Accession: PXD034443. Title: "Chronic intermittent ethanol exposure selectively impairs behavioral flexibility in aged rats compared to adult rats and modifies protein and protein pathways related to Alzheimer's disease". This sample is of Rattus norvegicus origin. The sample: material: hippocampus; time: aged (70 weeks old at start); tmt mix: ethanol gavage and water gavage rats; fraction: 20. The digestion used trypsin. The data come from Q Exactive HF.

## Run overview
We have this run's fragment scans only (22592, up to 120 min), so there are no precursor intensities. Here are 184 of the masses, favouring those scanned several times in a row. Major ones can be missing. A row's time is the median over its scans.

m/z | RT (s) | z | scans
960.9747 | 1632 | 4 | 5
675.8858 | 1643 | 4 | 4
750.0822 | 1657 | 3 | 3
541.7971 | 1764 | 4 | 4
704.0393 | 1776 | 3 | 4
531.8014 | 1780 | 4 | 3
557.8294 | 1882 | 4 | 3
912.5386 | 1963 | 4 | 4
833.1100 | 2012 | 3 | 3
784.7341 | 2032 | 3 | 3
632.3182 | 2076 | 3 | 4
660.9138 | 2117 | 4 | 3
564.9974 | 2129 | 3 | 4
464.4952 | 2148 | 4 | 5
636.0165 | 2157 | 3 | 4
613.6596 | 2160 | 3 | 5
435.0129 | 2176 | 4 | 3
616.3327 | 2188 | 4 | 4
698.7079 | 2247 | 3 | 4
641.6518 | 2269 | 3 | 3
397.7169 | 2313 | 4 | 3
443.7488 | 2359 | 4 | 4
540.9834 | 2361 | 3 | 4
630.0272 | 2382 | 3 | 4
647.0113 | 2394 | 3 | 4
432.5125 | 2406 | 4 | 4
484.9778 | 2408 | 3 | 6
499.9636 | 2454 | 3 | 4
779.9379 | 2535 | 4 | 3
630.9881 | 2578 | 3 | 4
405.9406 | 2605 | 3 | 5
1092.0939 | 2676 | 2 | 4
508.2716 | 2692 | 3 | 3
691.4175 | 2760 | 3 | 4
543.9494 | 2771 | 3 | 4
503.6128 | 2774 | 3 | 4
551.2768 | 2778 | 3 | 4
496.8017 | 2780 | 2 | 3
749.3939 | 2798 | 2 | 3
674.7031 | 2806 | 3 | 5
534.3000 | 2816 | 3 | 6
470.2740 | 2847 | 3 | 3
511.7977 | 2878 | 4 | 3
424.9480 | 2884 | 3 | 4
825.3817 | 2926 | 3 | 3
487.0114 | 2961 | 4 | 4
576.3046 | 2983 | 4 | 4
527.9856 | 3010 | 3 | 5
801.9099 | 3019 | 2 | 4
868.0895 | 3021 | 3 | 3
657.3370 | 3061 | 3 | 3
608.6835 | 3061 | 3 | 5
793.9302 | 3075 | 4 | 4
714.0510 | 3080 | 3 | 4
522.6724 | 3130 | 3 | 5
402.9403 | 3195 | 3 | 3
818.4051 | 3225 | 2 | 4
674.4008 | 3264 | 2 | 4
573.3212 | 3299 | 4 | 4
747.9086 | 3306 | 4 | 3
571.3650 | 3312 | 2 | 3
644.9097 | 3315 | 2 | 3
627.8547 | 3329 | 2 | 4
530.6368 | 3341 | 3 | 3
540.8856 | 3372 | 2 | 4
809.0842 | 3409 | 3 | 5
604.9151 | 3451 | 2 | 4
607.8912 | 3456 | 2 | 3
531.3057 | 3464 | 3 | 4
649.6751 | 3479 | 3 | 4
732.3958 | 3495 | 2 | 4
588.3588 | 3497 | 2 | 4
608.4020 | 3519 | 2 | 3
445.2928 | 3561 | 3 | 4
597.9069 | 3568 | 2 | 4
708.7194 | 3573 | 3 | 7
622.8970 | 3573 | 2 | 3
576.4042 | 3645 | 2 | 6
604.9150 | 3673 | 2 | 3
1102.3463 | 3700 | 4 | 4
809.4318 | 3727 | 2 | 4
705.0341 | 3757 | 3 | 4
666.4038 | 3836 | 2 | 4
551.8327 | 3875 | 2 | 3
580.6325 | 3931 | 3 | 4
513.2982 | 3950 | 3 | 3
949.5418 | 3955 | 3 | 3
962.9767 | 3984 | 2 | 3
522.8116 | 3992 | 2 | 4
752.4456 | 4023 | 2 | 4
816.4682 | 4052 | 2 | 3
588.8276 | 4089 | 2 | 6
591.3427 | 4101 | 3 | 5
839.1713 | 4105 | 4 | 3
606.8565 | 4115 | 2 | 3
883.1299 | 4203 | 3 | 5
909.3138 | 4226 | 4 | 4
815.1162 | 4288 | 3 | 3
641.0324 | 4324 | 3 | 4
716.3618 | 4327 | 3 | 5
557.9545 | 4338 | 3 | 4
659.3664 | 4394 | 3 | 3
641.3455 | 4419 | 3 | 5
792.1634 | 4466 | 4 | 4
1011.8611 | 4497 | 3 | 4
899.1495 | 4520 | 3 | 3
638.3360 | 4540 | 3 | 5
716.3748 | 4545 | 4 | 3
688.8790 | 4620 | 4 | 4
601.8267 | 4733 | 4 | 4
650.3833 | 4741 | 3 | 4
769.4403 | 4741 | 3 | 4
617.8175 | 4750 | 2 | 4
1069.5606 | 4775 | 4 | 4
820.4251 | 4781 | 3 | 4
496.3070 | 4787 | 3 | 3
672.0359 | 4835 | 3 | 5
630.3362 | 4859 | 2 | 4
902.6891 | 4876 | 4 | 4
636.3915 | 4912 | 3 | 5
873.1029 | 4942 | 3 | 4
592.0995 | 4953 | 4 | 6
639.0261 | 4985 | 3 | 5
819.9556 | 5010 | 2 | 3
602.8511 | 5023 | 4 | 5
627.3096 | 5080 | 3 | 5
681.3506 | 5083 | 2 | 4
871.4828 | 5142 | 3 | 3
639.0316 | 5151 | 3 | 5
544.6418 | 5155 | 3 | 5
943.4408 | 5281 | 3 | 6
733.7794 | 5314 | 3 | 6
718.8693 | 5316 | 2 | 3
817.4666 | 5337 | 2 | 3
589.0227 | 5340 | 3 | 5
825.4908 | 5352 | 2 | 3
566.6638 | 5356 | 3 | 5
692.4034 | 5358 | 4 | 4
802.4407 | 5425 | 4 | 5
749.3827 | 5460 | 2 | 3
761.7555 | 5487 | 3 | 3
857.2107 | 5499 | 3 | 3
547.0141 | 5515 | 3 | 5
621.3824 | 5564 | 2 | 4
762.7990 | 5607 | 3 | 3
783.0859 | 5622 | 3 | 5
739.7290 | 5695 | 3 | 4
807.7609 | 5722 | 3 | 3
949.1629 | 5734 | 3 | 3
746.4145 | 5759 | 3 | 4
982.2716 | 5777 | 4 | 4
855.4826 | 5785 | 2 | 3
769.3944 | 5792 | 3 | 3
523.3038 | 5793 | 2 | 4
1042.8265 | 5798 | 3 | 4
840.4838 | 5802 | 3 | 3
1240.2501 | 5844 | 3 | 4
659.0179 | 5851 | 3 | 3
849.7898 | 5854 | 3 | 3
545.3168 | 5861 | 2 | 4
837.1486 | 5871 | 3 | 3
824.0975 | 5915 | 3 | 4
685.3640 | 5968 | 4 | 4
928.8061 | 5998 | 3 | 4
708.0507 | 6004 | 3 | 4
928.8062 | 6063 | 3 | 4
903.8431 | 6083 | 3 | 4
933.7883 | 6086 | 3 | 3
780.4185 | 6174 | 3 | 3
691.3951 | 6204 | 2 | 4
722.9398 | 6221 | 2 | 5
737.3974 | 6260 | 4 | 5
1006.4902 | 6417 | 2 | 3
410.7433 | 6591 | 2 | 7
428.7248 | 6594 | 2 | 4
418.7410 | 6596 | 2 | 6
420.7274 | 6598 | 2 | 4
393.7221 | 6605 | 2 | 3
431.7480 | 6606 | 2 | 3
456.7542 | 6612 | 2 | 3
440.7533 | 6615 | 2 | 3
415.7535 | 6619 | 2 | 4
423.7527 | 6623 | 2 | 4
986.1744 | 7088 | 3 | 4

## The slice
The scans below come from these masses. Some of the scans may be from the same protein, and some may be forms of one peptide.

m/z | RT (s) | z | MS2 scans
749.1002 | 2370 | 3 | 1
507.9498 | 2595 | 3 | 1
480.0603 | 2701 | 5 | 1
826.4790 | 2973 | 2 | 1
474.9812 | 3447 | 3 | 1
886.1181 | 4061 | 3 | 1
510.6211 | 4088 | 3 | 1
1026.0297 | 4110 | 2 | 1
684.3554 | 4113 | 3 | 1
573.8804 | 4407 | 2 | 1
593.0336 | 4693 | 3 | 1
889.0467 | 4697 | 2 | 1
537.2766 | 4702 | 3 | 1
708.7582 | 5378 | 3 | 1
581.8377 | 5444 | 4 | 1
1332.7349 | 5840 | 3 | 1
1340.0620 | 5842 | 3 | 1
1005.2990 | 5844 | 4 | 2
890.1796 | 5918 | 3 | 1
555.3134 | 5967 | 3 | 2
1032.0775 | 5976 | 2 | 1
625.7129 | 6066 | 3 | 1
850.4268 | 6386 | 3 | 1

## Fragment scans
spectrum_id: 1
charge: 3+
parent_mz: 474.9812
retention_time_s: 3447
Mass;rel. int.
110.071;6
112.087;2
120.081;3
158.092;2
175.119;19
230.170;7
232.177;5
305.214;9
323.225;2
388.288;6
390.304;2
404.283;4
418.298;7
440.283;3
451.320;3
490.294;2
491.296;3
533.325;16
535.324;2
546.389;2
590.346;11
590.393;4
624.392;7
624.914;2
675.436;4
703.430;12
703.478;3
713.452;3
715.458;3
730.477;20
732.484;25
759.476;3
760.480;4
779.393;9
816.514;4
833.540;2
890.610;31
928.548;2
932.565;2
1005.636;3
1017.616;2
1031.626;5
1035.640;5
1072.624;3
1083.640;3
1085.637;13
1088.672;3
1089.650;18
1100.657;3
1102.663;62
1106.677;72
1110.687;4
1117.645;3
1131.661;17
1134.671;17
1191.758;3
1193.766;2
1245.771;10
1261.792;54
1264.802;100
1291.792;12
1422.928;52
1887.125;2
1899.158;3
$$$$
Peptide matches:
1. (tmtpro)-LDGLLK(tmtpro)R [very high, 99%]
Protein: SRC kinase signaling inhibitor 1 (Srcin1, Q9QXY2)
Assignments: immonium R-NH3 = 112.087, y1-NH3 = 158.092, y1 = 175.119, intact tag = 305.214, a1 = 390.304, b1 = 418.298, b2 = 533.325, b3 = 590.346, y2-NH3 = 590.393, b6²⁺ = 624.914, a4 = 675.436, b4 = 703.430, y3-NH3 = 703.478, b5 = 816.514, y5 = 890.610, y6 = 1005.636, prec = 1422.928

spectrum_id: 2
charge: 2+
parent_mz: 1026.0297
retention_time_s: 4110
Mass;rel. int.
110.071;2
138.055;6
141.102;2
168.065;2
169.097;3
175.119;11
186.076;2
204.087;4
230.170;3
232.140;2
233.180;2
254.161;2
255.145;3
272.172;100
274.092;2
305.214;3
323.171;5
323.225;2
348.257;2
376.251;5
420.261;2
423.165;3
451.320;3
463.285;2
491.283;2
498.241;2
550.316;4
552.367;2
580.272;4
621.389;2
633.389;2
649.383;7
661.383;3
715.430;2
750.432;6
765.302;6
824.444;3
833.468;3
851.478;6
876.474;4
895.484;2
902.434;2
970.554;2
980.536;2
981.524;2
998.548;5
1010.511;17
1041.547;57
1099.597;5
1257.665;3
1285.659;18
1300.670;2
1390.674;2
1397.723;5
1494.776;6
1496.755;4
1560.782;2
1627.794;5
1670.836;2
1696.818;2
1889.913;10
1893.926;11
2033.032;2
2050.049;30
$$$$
Peptide matches:
1. (tmtpro)-GEGLYADPYGLLHEGR [very high, 99%]
Protein: SRC kinase signaling inhibitor 1 (Srcin1, Q9QXY2)
Assignments: immonium H = 110.071, y1 = 175.119, y2 = 232.140, intact tag = 305.214, a2 = 463.285, b2 = 491.283, y4 = 498.241, a4 = 633.389, b4 = 661.383, b5 = 824.444, b6 = 895.484, b7 = 1010.511, y9 = 1041.547, y12 = 1390.674, y14 = 1560.782

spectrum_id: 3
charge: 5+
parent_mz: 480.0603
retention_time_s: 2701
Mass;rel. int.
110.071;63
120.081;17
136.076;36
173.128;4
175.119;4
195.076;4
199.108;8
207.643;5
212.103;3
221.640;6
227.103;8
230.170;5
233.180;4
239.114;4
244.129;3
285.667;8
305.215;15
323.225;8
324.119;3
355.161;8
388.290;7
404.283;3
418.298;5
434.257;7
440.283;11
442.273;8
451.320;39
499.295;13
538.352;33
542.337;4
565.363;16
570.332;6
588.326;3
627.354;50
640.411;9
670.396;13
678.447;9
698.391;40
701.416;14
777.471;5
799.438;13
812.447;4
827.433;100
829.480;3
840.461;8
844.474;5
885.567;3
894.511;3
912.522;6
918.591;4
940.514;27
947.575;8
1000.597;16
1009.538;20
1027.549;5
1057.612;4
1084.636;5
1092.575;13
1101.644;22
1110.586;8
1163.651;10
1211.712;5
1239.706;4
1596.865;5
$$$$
Peptide matches:
1. (tmtpro)-HGAGAEISTVNPEQYSK(tmtpro) [very high, 99%]
Protein: Phosphatidylinositol 5-phosphate 4-kinase type-2 beta (Pip4k2b, O88377) (or a close relative)
Assignments: immonium H = 110.071, immonium Y = 136.076, int. PE-CO = 199.108, int. NP = 212.103, b1²⁺ = 221.640, int. PE = 227.103, b3²⁺ = 285.667, intact tag = 305.215, int. PEQ = 355.161, b1 = 442.273, y1 = 451.320, b2 = 499.295, y2 = 538.352, a3 = 542.337, b3 = 570.332, b4 = 627.354, a5 = 670.396, b5 = 698.391, y3 = 701.416, a6 = 799.438, y4-NH3 = 812.447, b6 = 827.433, y4 = 829.480, a7 = 912.522, b7 = 940.514, b8-H2O = 1009.538, b8 = 1027.549, b9-H2O = 1110.586

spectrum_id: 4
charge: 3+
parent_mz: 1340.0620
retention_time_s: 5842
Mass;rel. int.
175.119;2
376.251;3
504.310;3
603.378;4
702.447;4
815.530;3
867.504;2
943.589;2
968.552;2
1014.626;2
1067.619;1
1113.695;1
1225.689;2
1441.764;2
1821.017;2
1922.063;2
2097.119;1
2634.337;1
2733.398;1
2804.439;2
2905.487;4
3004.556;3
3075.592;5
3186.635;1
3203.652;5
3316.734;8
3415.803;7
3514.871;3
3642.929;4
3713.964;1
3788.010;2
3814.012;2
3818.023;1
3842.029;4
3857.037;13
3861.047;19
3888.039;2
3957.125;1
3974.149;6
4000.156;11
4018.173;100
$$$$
Peptide matches: none found

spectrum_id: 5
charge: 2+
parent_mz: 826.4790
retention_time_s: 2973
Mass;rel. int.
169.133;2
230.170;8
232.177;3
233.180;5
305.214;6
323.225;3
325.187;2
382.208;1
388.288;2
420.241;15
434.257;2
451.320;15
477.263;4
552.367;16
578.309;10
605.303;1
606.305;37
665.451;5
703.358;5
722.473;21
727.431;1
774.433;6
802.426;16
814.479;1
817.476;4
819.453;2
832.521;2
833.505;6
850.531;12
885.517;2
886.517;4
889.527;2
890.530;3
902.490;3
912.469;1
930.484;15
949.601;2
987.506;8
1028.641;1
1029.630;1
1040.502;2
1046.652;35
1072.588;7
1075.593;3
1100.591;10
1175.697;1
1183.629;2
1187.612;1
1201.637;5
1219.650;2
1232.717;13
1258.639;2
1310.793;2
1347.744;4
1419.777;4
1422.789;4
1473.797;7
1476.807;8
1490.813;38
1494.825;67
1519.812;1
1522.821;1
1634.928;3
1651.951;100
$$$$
Peptide matches:
1. (tmtpro)-DGEPVQGLTK(tmtpro) [very high, 99%]
Protein: Alpha-mannosidase 2C1 (Man2c1, P21139)
Assignments: intact tag = 305.214, int. PVQ = 325.187, int. PVQG = 382.208, b1 = 420.241, y1 = 451.320, b2 = 477.263, y2 = 552.367, a3 = 578.309, b3 = 606.305, y3 = 665.451, b4 = 703.358, y4 = 722.473, a5 = 774.433, b5 = 802.426, prec-H2O²⁺ = 817.476, y5-H2O = 832.521, y5-NH3 = 833.505, y5 = 850.531, a6 = 902.490, b6-H2O = 912.469, b6 = 930.484, y6 = 949.601, b7 = 987.506, y7-H2O = 1028.641, y7-NH3 = 1029.630, y7 = 1046.652, b8 = 1100.591, y8 = 1175.697, b9-H2O = 1183.629, b9 = 1201.637, y9 = 1232.717, prec = 1651.951

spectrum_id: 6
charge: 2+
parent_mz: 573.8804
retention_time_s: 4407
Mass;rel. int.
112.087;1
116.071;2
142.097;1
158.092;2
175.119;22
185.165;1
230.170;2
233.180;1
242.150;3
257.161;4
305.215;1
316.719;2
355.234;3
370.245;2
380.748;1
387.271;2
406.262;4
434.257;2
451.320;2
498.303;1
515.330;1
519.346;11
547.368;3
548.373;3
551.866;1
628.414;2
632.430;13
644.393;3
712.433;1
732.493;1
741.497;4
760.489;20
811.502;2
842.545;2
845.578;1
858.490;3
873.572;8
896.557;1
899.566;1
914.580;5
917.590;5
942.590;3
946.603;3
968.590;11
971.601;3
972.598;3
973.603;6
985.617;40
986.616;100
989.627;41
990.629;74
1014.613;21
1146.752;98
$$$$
Peptide matches:
1. (tmtpro)-TLLQLVR [very high, 99%]
Protein: NADH dehydrogenase [ubiquinone] 1 beta subcomplex subunit 1 (Ndufb1, P0DN35)
Assignments: immonium R-NH3 = 112.087, y1-NH3 = 158.092, y1 = 175.119, y2-NH3 = 257.161, intact tag = 305.215, y3-NH3 = 370.245, y3 = 387.271, b1 = 406.262, y4-NH3 = 498.303, y4 = 515.330, b2 = 519.346, y5 = 628.414, b3 = 632.430, a4 = 732.493, y6 = 741.497, b4 = 760.489, a5 = 845.578, b5 = 873.572, prec = 1146.752

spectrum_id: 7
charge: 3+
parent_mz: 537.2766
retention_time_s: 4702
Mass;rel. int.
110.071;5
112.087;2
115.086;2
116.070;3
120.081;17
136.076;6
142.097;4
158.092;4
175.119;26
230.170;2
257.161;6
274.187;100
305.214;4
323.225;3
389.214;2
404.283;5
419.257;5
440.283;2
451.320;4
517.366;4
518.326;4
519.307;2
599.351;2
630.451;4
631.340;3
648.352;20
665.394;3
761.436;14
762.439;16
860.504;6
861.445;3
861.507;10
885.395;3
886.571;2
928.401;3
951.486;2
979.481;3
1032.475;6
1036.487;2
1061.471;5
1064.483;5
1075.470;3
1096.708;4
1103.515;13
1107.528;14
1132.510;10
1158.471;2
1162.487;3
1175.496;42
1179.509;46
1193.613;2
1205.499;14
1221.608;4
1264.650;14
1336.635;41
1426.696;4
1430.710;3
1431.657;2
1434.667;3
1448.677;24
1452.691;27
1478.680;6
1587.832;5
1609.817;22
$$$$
Peptide matches:
1. (tmtpro)-NVFYELEDVR plus a sodium ion in place of a proton (+21.982 Da), site not determined [high, 90%]
Protein: SRC kinase signaling inhibitor 1 (Srcin1, Q9QXY2)
Assignments: immonium R-NH3 = 112.087, immonium F = 120.081, immonium Y = 136.076, y1-NH3 = 158.092, y1 = 175.119, y2-NH3 = 257.161, y2 = 274.187, intact tag = 305.214, y3 = 389.214, b1 = 419.257, b2 = 518.326, y5 = 631.340, b3 = 665.394, y7-NH3 = 928.401, a5 = 951.486, b5 = 979.481, y8-NH3 = 1075.470, a7 = 1193.613, b7 = 1221.608, b8 = 1336.635, prec = 1609.817

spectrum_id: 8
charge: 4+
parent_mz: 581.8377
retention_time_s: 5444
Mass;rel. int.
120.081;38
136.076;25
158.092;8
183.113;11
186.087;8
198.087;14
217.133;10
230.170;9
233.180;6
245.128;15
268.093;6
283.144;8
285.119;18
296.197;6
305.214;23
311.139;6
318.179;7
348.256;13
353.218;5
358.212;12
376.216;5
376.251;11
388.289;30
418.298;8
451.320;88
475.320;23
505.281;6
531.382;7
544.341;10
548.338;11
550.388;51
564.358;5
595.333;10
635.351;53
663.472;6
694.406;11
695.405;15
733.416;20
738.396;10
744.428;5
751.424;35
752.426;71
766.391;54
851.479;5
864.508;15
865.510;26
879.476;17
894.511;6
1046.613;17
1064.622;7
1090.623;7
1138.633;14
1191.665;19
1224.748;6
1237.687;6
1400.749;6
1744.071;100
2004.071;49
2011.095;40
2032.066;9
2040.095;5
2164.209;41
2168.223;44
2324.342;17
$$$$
Peptide matches:
1. NADK(tmtpro)PFLFYFNIVK(tmtpro) [very high, 99%]
Protein: Choline transporter-like protein (Slc44a2, A0A8I6G961)
Assignments: immonium F = 120.081, immonium Y = 136.076, a2 = 158.092, b2 = 186.087, intact tag = 305.214, int. PFL = 358.212, y1 = 451.320, int. PFLF = 505.281, y2 = 550.388, y3 = 663.472, b4 = 733.416, b7 = 1090.623, b8 = 1237.687, b9 = 1400.749, prec = 2324.342

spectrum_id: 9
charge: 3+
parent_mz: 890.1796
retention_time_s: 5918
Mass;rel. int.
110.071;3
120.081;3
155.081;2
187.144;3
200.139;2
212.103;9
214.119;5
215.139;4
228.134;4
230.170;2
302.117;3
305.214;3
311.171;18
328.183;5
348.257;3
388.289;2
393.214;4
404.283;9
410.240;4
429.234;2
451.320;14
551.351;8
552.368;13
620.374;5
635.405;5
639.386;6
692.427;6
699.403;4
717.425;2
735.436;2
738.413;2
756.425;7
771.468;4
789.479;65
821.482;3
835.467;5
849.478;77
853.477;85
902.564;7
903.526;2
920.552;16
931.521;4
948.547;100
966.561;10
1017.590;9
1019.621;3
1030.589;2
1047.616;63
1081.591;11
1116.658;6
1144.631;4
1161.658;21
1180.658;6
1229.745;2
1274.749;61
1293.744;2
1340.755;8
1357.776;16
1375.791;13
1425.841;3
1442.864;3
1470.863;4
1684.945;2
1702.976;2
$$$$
Peptide matches:
1. (tmtpro)-VFSPNVVNLTLVDLPGM(ox)TK(tmtpro) [very high, 99%]
Protein: Dynamin-1-like protein (Dnm1l, O35303)
Assignments: immonium F = 120.081, int. PG = 155.081, int. LT-CO = 187.144, int. NL-CO = 200.139, int. PN = 212.103, int. NV = 214.119, int. LT = 215.139, int. NL = 228.134, int. PGM(ox) = 302.117, intact tag = 305.214, int. PNV = 311.171, b1 = 404.283, int. PNVV = 410.240, int. TLVD = 429.234, y1 = 451.320, b2 = 551.351, y2 = 552.368, b3-H2O = 620.374, y3-CH4SO = 635.405, y4-CH4SO = 692.427, y3 = 699.403, b4-H2O = 717.425, b4 = 735.436, y4-H2O = 738.413, y4 = 756.425, y5-CH4SO = 789.479, a5 = 821.482, y5-H2O = 835.467, b5 = 849.478, y5 = 853.477, y6-CH4SO = 902.564, a6 = 920.552, b6-NH3 = 931.521, b6 = 948.547, y6 = 966.561, y7-CH4SO = 1017.590, a7 = 1019.621, b7-NH3 = 1030.589, b7 = 1047.616, y7 = 1081.591, y8-CH4SO = 1116.658, b8-NH3 = 1144.631, b8 = 1161.658, y8 = 1180.658, y9-CH4SO = 1229.745, b9 = 1274.749, y9 = 1293.744, b10-H2O = 1357.776, b10 = 1375.791, b11-H2O = 1470.863, b13-H2O = 1684.945, b13 = 1702.976

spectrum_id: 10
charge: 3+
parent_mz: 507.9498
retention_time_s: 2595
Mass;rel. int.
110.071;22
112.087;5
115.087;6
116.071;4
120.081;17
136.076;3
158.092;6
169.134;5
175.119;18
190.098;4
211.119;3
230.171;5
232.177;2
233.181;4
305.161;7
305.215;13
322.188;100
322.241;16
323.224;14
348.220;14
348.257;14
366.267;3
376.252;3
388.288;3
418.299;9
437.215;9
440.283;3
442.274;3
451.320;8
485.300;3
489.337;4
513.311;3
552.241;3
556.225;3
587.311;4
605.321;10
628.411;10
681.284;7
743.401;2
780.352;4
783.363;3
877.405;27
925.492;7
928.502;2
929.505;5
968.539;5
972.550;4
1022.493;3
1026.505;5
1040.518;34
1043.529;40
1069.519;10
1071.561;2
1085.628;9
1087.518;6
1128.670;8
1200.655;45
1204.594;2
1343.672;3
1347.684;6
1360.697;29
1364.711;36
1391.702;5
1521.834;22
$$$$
Peptide matches:
1. (tmtpro)-LARPVEDDFR [very high, 99%]
Protein: Ankyrin repeat and IBR domain-containing protein 1 (Ankib1, D4A731)
Assignments: immonium R-NH3 = 112.087, immonium F = 120.081, y1-NH3 = 158.092, y1 = 175.119, y2-NH3 = 305.161, intact tag = 305.215, y2 = 322.188, b3²⁺ = 323.224, b1 = 418.299, y3 = 437.215, b2 = 489.337, y4 = 552.241, int. PVEDD = 556.225, b3-NH3 = 628.411, y5 = 681.284, y6 = 780.352, y7 = 877.405, b7 = 1085.628, y9-NH3 = 1087.518, b8 = 1200.655, prec = 1521.834

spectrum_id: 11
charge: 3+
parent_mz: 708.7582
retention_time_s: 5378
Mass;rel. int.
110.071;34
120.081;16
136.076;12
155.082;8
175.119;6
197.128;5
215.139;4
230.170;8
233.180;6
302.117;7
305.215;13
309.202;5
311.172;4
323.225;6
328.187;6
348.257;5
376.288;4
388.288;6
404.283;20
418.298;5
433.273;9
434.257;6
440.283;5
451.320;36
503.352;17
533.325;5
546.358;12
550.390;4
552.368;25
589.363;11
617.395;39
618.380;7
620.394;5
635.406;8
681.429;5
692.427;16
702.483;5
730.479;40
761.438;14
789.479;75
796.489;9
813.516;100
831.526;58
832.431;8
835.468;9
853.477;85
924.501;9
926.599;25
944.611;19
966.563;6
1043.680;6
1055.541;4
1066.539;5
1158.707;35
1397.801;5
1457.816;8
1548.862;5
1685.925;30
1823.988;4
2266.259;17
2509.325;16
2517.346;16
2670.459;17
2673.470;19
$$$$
Compared with scan 9, this peptide measures about 544.26 Da lighter. Shared peaks include that scan's b1, y1, y2, y5 and y6. Shifted by that mass: that scan's b7 to 503.352 (b2 here), b8 to 617.395 (b3 here), b9 to 730.479 (b4 here), b10 to 831.526 (b5 here), b13 to 1158.707 (b8 here).
Peptide matches:
1. (tmtpro)-VVNLTLVDLPGM(ox)TK(tmtpro) [low, 55%]
2. (tmtpro)-VVNLTLVDLP(ox)GMTK(tmtpro) [low, 45%]
The doubt is over which residue is modified.
Protein: Dynamin-1-like protein (Dnm1l, O35303)
Assignments for the first candidate: int. PG = 155.082, int. LT-H2O = 197.128, int. LT = 215.139, int. PGM(ox) = 302.117, intact tag = 305.215, int. LVD = 328.187, a1 = 376.288, b1 = 404.283, y1 = 451.320, b2 = 503.352, y2 = 552.368, b3 = 617.395, y3-CH4SO = 635.406, y4-CH4SO = 692.427, a4 = 702.483, b4 = 730.479, y5-CH4SO = 789.479, b5-H2O = 813.516, b5 = 831.526, y5-H2O = 835.468, y5 = 853.477, b6-H2O = 926.599, b6 = 944.611, y6 = 966.563, b7 = 1043.680, b8 = 1158.707

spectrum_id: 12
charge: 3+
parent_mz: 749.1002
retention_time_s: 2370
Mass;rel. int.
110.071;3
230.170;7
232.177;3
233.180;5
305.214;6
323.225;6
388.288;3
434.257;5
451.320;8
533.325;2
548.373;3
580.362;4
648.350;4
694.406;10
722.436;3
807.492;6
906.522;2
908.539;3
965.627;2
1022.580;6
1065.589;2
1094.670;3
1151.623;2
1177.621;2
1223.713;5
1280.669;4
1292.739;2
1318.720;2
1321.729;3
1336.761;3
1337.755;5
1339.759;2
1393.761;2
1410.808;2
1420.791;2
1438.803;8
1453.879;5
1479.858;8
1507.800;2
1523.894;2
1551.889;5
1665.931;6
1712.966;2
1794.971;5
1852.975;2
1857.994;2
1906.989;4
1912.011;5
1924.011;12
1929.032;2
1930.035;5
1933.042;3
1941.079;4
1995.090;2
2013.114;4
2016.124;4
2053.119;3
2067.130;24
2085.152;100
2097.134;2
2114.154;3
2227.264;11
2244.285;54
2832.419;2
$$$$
Peptide matches:
1. (tmtpro)-EVK(tmtpro)EENTLNEK(tmtpro) [very high, 99%]
Protein: Short transient receptor potential channel 1 (Trpc1, Q9QX01)
Assignments: intact tag = 305.214, b1 = 434.257, y1 = 451.320, b2 = 533.325, y2 = 580.362, y3 = 694.406, y4 = 807.492, y10²⁺ = 906.522, y5 = 908.539, b3 = 965.627, y6 = 1022.580, b4 = 1094.670, y7 = 1151.623, b5 = 1223.713, y8 = 1280.669, b6 = 1337.755, a7 = 1410.808, b7-H2O = 1420.791, b7 = 1438.803, a8 = 1523.894, b8 = 1551.889, b9 = 1665.931, y9 = 1712.966, b10 = 1794.971

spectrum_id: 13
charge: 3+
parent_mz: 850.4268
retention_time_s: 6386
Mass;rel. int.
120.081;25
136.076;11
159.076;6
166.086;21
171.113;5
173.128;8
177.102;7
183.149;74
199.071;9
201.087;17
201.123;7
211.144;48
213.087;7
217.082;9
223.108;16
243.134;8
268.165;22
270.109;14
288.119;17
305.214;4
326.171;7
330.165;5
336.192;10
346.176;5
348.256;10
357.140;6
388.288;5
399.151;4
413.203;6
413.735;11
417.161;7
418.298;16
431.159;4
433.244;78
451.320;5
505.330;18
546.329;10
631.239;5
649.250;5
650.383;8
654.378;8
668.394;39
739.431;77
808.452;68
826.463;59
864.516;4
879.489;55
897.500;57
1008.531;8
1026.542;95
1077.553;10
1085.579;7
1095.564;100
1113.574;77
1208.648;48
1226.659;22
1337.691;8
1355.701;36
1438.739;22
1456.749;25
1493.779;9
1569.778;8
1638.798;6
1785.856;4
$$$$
Peptide matches:
1. (tmtpro)-LSYASAESLETMSEAELPLGF [very high, 99%]
Protein: SRC kinase signaling inhibitor 1 (Srcin1, Q9QXY2)
Assignments: immonium F = 120.081, immonium Y = 136.076, int. AS = 159.076, y1 = 166.086, int. LG = 171.113, int. SL-CO = 173.128, int. LP-CO = 183.149, int. ES-H2O = 199.071, int. AE = 201.087, int. SL = 201.123, int. LP = 211.144, int. ES = 217.082, y2 = 223.108, int. LE = 243.134, int. PLG = 268.165, int. SAE-H2O = 270.109, int. SAE = 288.119, intact tag = 305.214, int. ESL = 330.165, y3 = 336.192, int. SEAE = 417.161, b1 = 418.298, y4 = 433.244, b2 = 505.330, y5 = 546.329, b3-H2O = 650.383, b3 = 668.394, b4 = 739.431, b5-H2O = 808.452, b5 = 826.463, b6-H2O = 879.489, b6 = 897.500, b7-H2O = 1008.531, b7 = 1026.542, a8 = 1085.579, b8-H2O = 1095.564, b8 = 1113.574, b9-H2O = 1208.648, b9 = 1226.659, b10-H2O = 1337.691, b10 = 1355.701, b11-H2O = 1438.739, b11 = 1456.749, b12-H2O = 1569.778, b14-H2O = 1785.856

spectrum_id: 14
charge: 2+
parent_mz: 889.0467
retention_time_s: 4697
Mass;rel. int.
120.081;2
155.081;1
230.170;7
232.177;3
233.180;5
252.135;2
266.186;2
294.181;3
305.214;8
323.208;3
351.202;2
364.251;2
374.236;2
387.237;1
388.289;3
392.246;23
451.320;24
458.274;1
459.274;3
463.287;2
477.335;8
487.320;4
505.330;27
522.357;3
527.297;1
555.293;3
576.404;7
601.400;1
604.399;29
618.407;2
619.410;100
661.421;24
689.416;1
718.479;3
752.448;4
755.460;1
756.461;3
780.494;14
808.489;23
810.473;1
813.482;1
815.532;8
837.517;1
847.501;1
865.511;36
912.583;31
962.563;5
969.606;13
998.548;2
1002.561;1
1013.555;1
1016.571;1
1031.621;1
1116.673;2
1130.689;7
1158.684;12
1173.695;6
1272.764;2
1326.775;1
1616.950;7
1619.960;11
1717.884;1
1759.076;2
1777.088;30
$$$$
Peptide matches:
1. (tmtpro)-SLVGFGPPVPAK(tmtpro) [very high, 99%]
Protein: SRC kinase signaling inhibitor 1 (Srcin1, Q9QXY2)
Assignments: immonium F = 120.081, int. GP = 155.081, int. GPP = 252.135, int. PPV = 294.181, intact tag = 305.214, int. GPPV = 351.202, a1 = 364.251, b1 = 392.246, y1 = 451.320, a2 = 477.335, b2-H2O = 487.320, b2 = 505.330, y2 = 522.357, a3 = 576.404, y3-H2O = 601.400, b3 = 604.399, y3 = 619.410, b4 = 661.421, y4 = 718.479, a5 = 780.494, b5 = 808.489, y5 = 815.532, a6 = 837.517, b6-H2O = 847.501, b6 = 865.511, y6 = 912.583, b7 = 962.563, y7 = 969.606, y8 = 1116.673, a9 = 1130.689, b9 = 1158.684, y9 = 1173.695, y10 = 1272.764, b11 = 1326.775, prec = 1777.088

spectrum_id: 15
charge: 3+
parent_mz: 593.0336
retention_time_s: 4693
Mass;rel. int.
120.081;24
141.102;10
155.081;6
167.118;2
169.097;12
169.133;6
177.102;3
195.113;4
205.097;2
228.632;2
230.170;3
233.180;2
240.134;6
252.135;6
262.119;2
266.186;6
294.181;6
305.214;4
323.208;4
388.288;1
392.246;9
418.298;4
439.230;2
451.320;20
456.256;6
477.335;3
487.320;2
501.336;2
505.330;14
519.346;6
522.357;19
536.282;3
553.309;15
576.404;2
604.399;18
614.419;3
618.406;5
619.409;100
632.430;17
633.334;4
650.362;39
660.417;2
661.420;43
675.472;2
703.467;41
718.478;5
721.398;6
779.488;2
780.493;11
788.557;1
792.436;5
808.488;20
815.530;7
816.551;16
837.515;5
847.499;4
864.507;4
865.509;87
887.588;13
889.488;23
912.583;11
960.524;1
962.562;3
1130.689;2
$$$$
Same neutral mass as scan 14, in a different charge state and at about the same time. Recurring here: scan 14's b6, b7, y1, y2, y3, y4, y5 and y6.
Peptide matches:
1. (tmtpro)-SLVGFGPPVPAK(tmtpro) [very high, 99%]
Protein: SRC kinase signaling inhibitor 1 (Srcin1, Q9QXY2)
Assignments: immonium F = 120.081, int. PA-CO = 141.102, int. GP = 155.081, int. PP-CO = 167.118, int. PA = 169.097, int. GF-CO = 177.102, int. PP = 195.113, int. GF = 205.097, int. GPP = 252.135, int. GFG = 262.119, int. PPV = 294.181, intact tag = 305.214, b1 = 392.246, y1 = 451.320, a2 = 477.335, b2-H2O = 487.320, b2 = 505.330, y2 = 522.357, a3 = 576.404, b3 = 604.399, y3 = 619.409, b4 = 661.420, y4 = 718.478, a5 = 780.493, b5 = 808.488, y5 = 815.530, a6 = 837.515, b6-H2O = 847.499, b6 = 865.509, y6 = 912.583, b7 = 962.562

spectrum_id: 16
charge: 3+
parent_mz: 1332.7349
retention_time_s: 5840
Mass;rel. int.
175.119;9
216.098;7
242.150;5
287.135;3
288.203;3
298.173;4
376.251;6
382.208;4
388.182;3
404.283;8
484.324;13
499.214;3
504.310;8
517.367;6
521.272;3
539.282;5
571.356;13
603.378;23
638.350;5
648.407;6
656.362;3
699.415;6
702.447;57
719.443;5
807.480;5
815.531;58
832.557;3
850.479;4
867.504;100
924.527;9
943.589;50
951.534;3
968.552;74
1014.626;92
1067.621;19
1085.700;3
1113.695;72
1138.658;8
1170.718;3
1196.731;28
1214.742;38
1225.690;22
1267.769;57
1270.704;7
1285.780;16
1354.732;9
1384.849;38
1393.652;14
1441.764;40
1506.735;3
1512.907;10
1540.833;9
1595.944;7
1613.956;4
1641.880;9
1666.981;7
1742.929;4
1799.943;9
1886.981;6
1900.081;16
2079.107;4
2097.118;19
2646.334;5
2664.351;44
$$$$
Peptide matches:
1. (tmtpro)-AQVVLQAVTAVQTANTPLSGTTVSESAVTPAQSPVLR [very high, 99%]
Protein: Polypyrimidine tract-binding protein 2 (Ptbp2, Q66H20)
Assignments: y1 = 175.119, int. NT = 216.098, int. LQ = 242.150, int. TAN = 287.135, y2 = 288.203, b1 = 376.251, int. TANT = 388.182, y4 = 484.324, b2 = 504.310, y5 = 571.356, b3 = 603.378, y6 = 699.415, b4 = 702.447, b5 = 815.531, y8-NH3 = 850.479, y8 = 867.504, b6 = 943.589, y9-NH3 = 951.534, y9 = 968.552, b7 = 1014.626, y10 = 1067.621, a8 = 1085.700, b8 = 1113.695, y11 = 1138.658, b9-H2O = 1196.731, b9 = 1214.742, y12 = 1225.690, b10-H2O = 1267.769, b10 = 1285.780, y13 = 1354.732, b11 = 1384.849, y14 = 1441.764, b12 = 1512.907, y15 = 1540.833, b13-H2O = 1595.944, b13 = 1613.956, y16 = 1641.880, b14-H2O = 1666.981, y17 = 1742.929, y18 = 1799.943, y19 = 1886.981, b16 = 1900.081, y21-H2O = 2079.107, y21 = 2097.118

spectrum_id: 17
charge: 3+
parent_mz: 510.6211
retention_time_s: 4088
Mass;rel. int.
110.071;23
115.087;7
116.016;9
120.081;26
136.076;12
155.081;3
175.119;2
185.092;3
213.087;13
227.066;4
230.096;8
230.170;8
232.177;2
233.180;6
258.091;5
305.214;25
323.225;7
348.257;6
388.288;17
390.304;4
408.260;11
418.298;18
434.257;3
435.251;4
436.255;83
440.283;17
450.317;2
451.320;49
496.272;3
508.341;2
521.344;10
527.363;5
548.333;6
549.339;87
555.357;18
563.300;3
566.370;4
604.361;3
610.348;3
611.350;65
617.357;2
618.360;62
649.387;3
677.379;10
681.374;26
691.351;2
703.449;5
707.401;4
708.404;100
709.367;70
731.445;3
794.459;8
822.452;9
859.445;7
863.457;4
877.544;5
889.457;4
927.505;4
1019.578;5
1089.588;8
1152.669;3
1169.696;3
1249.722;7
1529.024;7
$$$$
Peptide matches:
1. (tmtpro)-MIC(cam)LPC(cam)K(tmtpro) [very high, 99%]
Protein: Volume-regulated anion channel subunit LRRC8A (Lrrc8a, Q4V8I7)
Assignments: int. PC(cam)-CO = 230.096, int. PC(cam) = 258.091, intact tag = 305.214, a1 = 408.260, b1 = 436.255, y1 = 451.320, a2 = 521.344, b2 = 549.339, y2 = 611.350, a3 = 681.374, y3 = 708.404, b3 = 709.367, a4 = 794.459, b4 = 822.452

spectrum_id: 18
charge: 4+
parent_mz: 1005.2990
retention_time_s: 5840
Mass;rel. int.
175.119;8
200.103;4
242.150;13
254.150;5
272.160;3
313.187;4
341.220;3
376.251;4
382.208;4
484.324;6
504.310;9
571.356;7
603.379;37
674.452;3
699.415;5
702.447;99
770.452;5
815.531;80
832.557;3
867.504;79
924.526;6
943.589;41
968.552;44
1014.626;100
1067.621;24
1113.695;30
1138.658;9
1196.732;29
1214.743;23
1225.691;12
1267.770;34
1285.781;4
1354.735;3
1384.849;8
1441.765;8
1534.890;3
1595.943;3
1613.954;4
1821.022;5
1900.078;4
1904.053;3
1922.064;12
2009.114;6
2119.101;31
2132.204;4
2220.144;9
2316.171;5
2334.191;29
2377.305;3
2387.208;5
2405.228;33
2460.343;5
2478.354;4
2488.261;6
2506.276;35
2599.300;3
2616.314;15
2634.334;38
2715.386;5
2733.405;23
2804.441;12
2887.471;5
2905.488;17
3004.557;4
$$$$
Peptide matches: unknown

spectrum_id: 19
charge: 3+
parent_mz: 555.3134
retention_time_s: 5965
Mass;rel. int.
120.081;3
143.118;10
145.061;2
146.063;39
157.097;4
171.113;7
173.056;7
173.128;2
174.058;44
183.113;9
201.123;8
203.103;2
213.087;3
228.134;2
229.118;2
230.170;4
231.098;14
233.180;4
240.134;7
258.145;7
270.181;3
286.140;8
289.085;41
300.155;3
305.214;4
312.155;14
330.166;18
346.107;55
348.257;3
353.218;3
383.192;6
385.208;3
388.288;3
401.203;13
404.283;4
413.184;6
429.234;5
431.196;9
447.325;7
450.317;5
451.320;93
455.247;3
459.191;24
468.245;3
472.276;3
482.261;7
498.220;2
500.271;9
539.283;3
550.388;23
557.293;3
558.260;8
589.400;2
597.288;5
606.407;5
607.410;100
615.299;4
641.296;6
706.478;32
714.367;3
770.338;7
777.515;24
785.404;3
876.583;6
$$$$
Peptide matches:
1. (ac)-MDGIVTEVAVGVK(tmtpro) [very high, 99%]
Protein: Polypyrimidine tract-binding protein 2 (Ptbp2, Q66H20)
Assignments: int. GI-CO = 143.118, int. DG-CO = 145.061, a1 = 146.063, int. VG = 157.097, int. GI = 171.113, int. DG = 173.056, int. VT-CO = 173.128, b1 = 174.058, int. VT-H2O = 183.113, int. VT = 201.123, int. TE-CO = 203.103, int. TE-H2O = 213.087, int. AVG = 228.134, int. EV = 229.118, int. TE = 231.098, int. GIV = 270.181, int. DGI = 286.140, b2 = 289.085, int. EVA = 300.155, intact tag = 305.214, int. VTE-H2O = 312.155, int. VTE = 330.166, b3 = 346.107, int. DGIV = 385.208, int. TEVA = 401.203, int. VTEV = 429.234, a4 = 431.196, y1 = 451.320, b4 = 459.191, y2 = 550.388, b5 = 558.260, y3-H2O = 589.400, y3 = 607.410, b6-H2O = 641.296, y4 = 706.478, b7-H2O = 770.338, y5 = 777.515, y6 = 876.583

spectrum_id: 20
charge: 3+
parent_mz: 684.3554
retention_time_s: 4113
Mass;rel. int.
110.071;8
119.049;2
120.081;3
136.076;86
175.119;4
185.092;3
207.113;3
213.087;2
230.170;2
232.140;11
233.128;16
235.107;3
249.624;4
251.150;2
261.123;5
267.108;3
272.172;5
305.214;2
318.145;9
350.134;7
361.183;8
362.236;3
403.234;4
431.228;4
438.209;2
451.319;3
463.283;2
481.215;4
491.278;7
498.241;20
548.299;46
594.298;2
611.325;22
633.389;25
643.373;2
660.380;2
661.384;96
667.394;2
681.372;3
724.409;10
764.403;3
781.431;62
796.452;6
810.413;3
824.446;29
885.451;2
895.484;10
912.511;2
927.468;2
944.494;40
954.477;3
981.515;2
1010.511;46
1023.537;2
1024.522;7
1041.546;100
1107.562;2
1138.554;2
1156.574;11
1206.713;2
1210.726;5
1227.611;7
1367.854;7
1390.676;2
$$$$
The same neutral mass as scan 2, at another charge and at about the same time. Shared peaks include scan 2's b5, b6, b7, y1, y2, y4, y9 and y12.
Peptide matches:
1. (tmtpro)-GEGLYADPYGLLHEGR [very high, 99%]
Protein: SRC kinase signaling inhibitor 1 (Srcin1, Q9QXY2)
Assignments: immonium H = 110.071, immonium Y = 136.076, y1 = 175.119, int. DP-CO = 185.092, int. YA-CO = 207.113, int. DP = 213.087, y2 = 232.140, int. PY-CO = 233.128, int. YA = 235.107, y4²⁺ = 249.624, int. LH = 251.150, int. PY = 261.123, int. HE = 267.108, intact tag = 305.214, int. PYG = 318.145, int. YAD = 350.134, y3 = 361.183, b1 = 362.236, int. PYGL = 431.228, a2 = 463.283, y4-NH3 = 481.215, b2 = 491.278, y4 = 498.241, b3 = 548.299, y5-NH3 = 594.298, y5 = 611.325, a4 = 633.389, b4-H2O = 643.373, b4 = 661.384, int. PYGLLH = 681.372, y6 = 724.409, y7-NH3 = 764.403, y7 = 781.431, a5 = 796.452, b5 = 824.446, b6 = 895.484, y8-NH3 = 927.468, y8 = 944.494, b7 = 1010.511, y9-H2O = 1023.537, y9-NH3 = 1024.522, y9 = 1041.546, b8 = 1107.562, y10-H2O = 1138.554, y10 = 1156.574, y11 = 1227.611, y12 = 1390.676

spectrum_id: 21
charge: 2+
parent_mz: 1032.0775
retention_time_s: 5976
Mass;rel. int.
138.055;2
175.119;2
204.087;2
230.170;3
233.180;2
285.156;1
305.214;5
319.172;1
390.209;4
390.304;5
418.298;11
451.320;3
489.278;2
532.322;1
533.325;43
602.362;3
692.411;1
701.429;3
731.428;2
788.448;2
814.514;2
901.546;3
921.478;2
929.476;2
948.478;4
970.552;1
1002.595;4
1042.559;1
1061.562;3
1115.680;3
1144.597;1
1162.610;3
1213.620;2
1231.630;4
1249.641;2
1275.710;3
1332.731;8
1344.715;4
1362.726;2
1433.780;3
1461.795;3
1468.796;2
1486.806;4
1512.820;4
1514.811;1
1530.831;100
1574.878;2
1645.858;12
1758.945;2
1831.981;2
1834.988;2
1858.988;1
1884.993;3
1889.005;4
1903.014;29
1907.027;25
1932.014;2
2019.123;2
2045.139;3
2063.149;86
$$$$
Peptide matches:
1. (tmtpro)-LDPTGC(cam)LTSLVLVASGR [very high, 99%]
Protein: Alpha-mannosidase 2C1 (Man2c1, P21139)
Assignments: y1 = 175.119, intact tag = 305.214, y3 = 319.172, y4 = 390.209, a1 = 390.304, b1 = 418.298, y5 = 489.278, b2 = 533.325, y6 = 602.362, y7 = 701.429, b4 = 731.428, b5 = 788.448, y8 = 814.514, y9 = 901.546, b6 = 948.478, y10 = 1002.595, b7 = 1061.562, y11 = 1115.680, b8-H2O = 1144.597, b8 = 1162.610, b9-H2O = 1231.630, b9 = 1249.641, y12 = 1275.710, y13 = 1332.731, b10-H2O = 1344.715, b10 = 1362.726, y14 = 1433.780, b11 = 1461.795, y15-H2O = 1512.820, y15 = 1530.831, b12 = 1574.878, y16 = 1645.858, prec = 2063.149

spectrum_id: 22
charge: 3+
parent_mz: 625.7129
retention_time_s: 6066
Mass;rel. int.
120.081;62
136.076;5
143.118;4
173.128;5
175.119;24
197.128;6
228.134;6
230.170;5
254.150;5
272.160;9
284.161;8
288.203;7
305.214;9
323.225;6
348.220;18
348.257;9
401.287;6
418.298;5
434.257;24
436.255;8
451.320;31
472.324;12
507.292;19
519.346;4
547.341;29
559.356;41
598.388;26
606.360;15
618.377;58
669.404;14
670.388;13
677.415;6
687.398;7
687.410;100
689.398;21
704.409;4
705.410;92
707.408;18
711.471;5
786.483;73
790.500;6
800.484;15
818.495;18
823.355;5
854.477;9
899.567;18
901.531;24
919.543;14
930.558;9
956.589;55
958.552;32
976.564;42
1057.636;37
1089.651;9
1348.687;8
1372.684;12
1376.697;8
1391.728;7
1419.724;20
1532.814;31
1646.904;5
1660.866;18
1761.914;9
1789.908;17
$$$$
Peptide matches:
1. (tmtpro)-Q(deam)IASLTGLVQSALLR [very high, 99%]
Protein: SRC kinase signaling inhibitor 1 (Srcin1, Q9QXY2)
Assignments: y1 = 175.119, int. VQ = 228.134, int. IAS-H2O = 254.150, int. IAS = 272.160, y2 = 288.203, intact tag = 305.214, y3 = 401.287, b1 = 434.257, y4 = 472.324, a2 = 519.346, b2 = 547.341, y5 = 559.356, b3 = 618.377, y6-H2O = 669.404, y6-NH3 = 670.388, a4 = 677.415, b4-H2O = 687.398, y6 = 687.410, b4 = 705.410, y7 = 786.483, a5 = 790.500, b5-H2O = 800.484, b5 = 818.495, y8 = 899.567, b6-H2O = 901.531, b6 = 919.543, y9 = 956.589, b7-H2O = 958.552, b7 = 976.564, y10 = 1057.636, b8 = 1089.651

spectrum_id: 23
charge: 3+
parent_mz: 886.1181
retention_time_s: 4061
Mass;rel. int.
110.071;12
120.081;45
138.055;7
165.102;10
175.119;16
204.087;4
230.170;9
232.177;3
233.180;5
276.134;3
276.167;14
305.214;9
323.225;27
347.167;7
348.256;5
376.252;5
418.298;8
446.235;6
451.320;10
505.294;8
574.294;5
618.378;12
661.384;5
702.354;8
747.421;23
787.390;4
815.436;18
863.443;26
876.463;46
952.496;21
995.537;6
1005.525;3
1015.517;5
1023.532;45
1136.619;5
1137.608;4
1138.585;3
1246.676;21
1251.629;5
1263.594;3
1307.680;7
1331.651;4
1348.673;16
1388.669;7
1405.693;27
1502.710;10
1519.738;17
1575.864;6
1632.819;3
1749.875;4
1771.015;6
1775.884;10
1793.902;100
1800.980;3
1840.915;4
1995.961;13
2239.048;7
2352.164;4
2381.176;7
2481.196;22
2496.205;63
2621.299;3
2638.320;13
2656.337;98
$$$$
Peptide matches:
1. (tmtpro)-LGADSDPFSTDTLSSRPLSETR [high, 90%]
Protein: Ankyrin repeat and IBR domain-containing protein 1 (Ankib1, D4A731)
Assignments: immonium F = 120.081, y1 = 175.119, y2 = 276.167, intact tag = 305.214, b1 = 418.298, b4 = 661.384, b6 = 863.443, y9-NH3 = 1015.517, y11 = 1246.676, y16-H2O = 1775.884, y16 = 1793.902, y18 = 1995.961, y21 = 2239.048, b20 = 2381.176, prec = 2656.337

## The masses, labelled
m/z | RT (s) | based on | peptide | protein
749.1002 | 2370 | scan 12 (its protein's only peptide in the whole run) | (tmtpro)-EVK(tmtpro)EENTLNEK(tmtpro) | Trpc1 (rests on one peptide)
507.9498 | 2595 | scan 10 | (tmtpro)-LARPVEDDFR | Ankib1
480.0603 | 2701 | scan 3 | (tmtpro)-HGAGAEISTVNPEQYSK(tmtpro) | Pip4k2b (or a close relative)
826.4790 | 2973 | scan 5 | (tmtpro)-DGEPVQGLTK(tmtpro) | Man2c1
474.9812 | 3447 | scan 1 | (tmtpro)-LDGLLK(tmtpro)R | Srcin1
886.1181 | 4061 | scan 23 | (tmtpro)-LGADSDPFSTDTLSSRPLSETR | Ankib1
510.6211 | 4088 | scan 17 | (tmtpro)-MIC(cam)LPC(cam)K(tmtpro) | Lrrc8a
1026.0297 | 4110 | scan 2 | (tmtpro)-GEGLYADPYGLLHEGR | Srcin1
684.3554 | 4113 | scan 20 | (tmtpro)-GEGLYADPYGLLHEGR | Srcin1
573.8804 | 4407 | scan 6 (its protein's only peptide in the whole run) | (tmtpro)-TLLQLVR | Ndufb1 (rests on one peptide)
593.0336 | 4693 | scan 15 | (tmtpro)-SLVGFGPPVPAK(tmtpro) | Srcin1
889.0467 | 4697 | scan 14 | (tmtpro)-SLVGFGPPVPAK(tmtpro) | Srcin1
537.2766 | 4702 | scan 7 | (tmtpro)-NVFYELEDVR plus a sodium ion in place of a proton (+21.982 Da), site not determined | Srcin1
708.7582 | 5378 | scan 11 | (tmtpro)-VVNLTLVDLPGM(ox)TK(tmtpro) (site uncertain) | Dnm1l
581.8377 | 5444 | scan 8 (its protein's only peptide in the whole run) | NADK(tmtpro)PFLFYFNIVK(tmtpro) | Slc44a2 (rests on one peptide)
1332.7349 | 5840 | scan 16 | (tmtpro)-AQVVLQAVTAVQTANTPLSGTTVSESAVTPAQSPVLR | Ptbp2
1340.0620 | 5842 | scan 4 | no label | -
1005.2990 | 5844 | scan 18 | no label | -
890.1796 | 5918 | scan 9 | (tmtpro)-VFSPNVVNLTLVDLPGM(ox)TK(tmtpro) | Dnm1l
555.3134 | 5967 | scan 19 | (ac)-MDGIVTEVAVGVK(tmtpro) | Ptbp2
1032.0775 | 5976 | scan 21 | (tmtpro)-LDPTGC(cam)LTSLVLVASGR | Man2c1
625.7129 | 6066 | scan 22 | (tmtpro)-Q(deam)IASLTGLVQSALLR | Srcin1
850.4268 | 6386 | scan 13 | (tmtpro)-LSYASAESLETMSEAELPLGF | Srcin1

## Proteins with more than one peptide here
- Scans 1, 2, 7, 13, 14, 15, 20 and 22: 6 peptides of SRC kinase signaling inhibitor 1 (Srcin1, Q9QXY2). These scans cover residues 171-191, 273-282, 427-442, 584-595, 609-623 and 842-848 of its 1197 residues.
- Scans 5 and 21: 2 peptides of Alpha-mannosidase 2C1 (Man2c1, P21139). These scans cover residues 111-120 and 698-714 of its 1040 residues.
- Scans 9 and 11: 2 peptides of Dynamin-1-like protein (Dnm1l, O35303). These scans cover residues 147-165 of its 755 residues.
- Scans 10 and 23: 2 peptides of Ankyrin repeat and IBR domain-containing protein 1 (Ankib1, D4A731). These scans cover residues 104-113 and 926-947 of its 1091 residues.
- Scans 16 and 19: 2 peptides of Polypyrimidine tract-binding protein 2 (Ptbp2, Q66H20). These scans cover residues 1-13 and 146-182 of its 531 residues.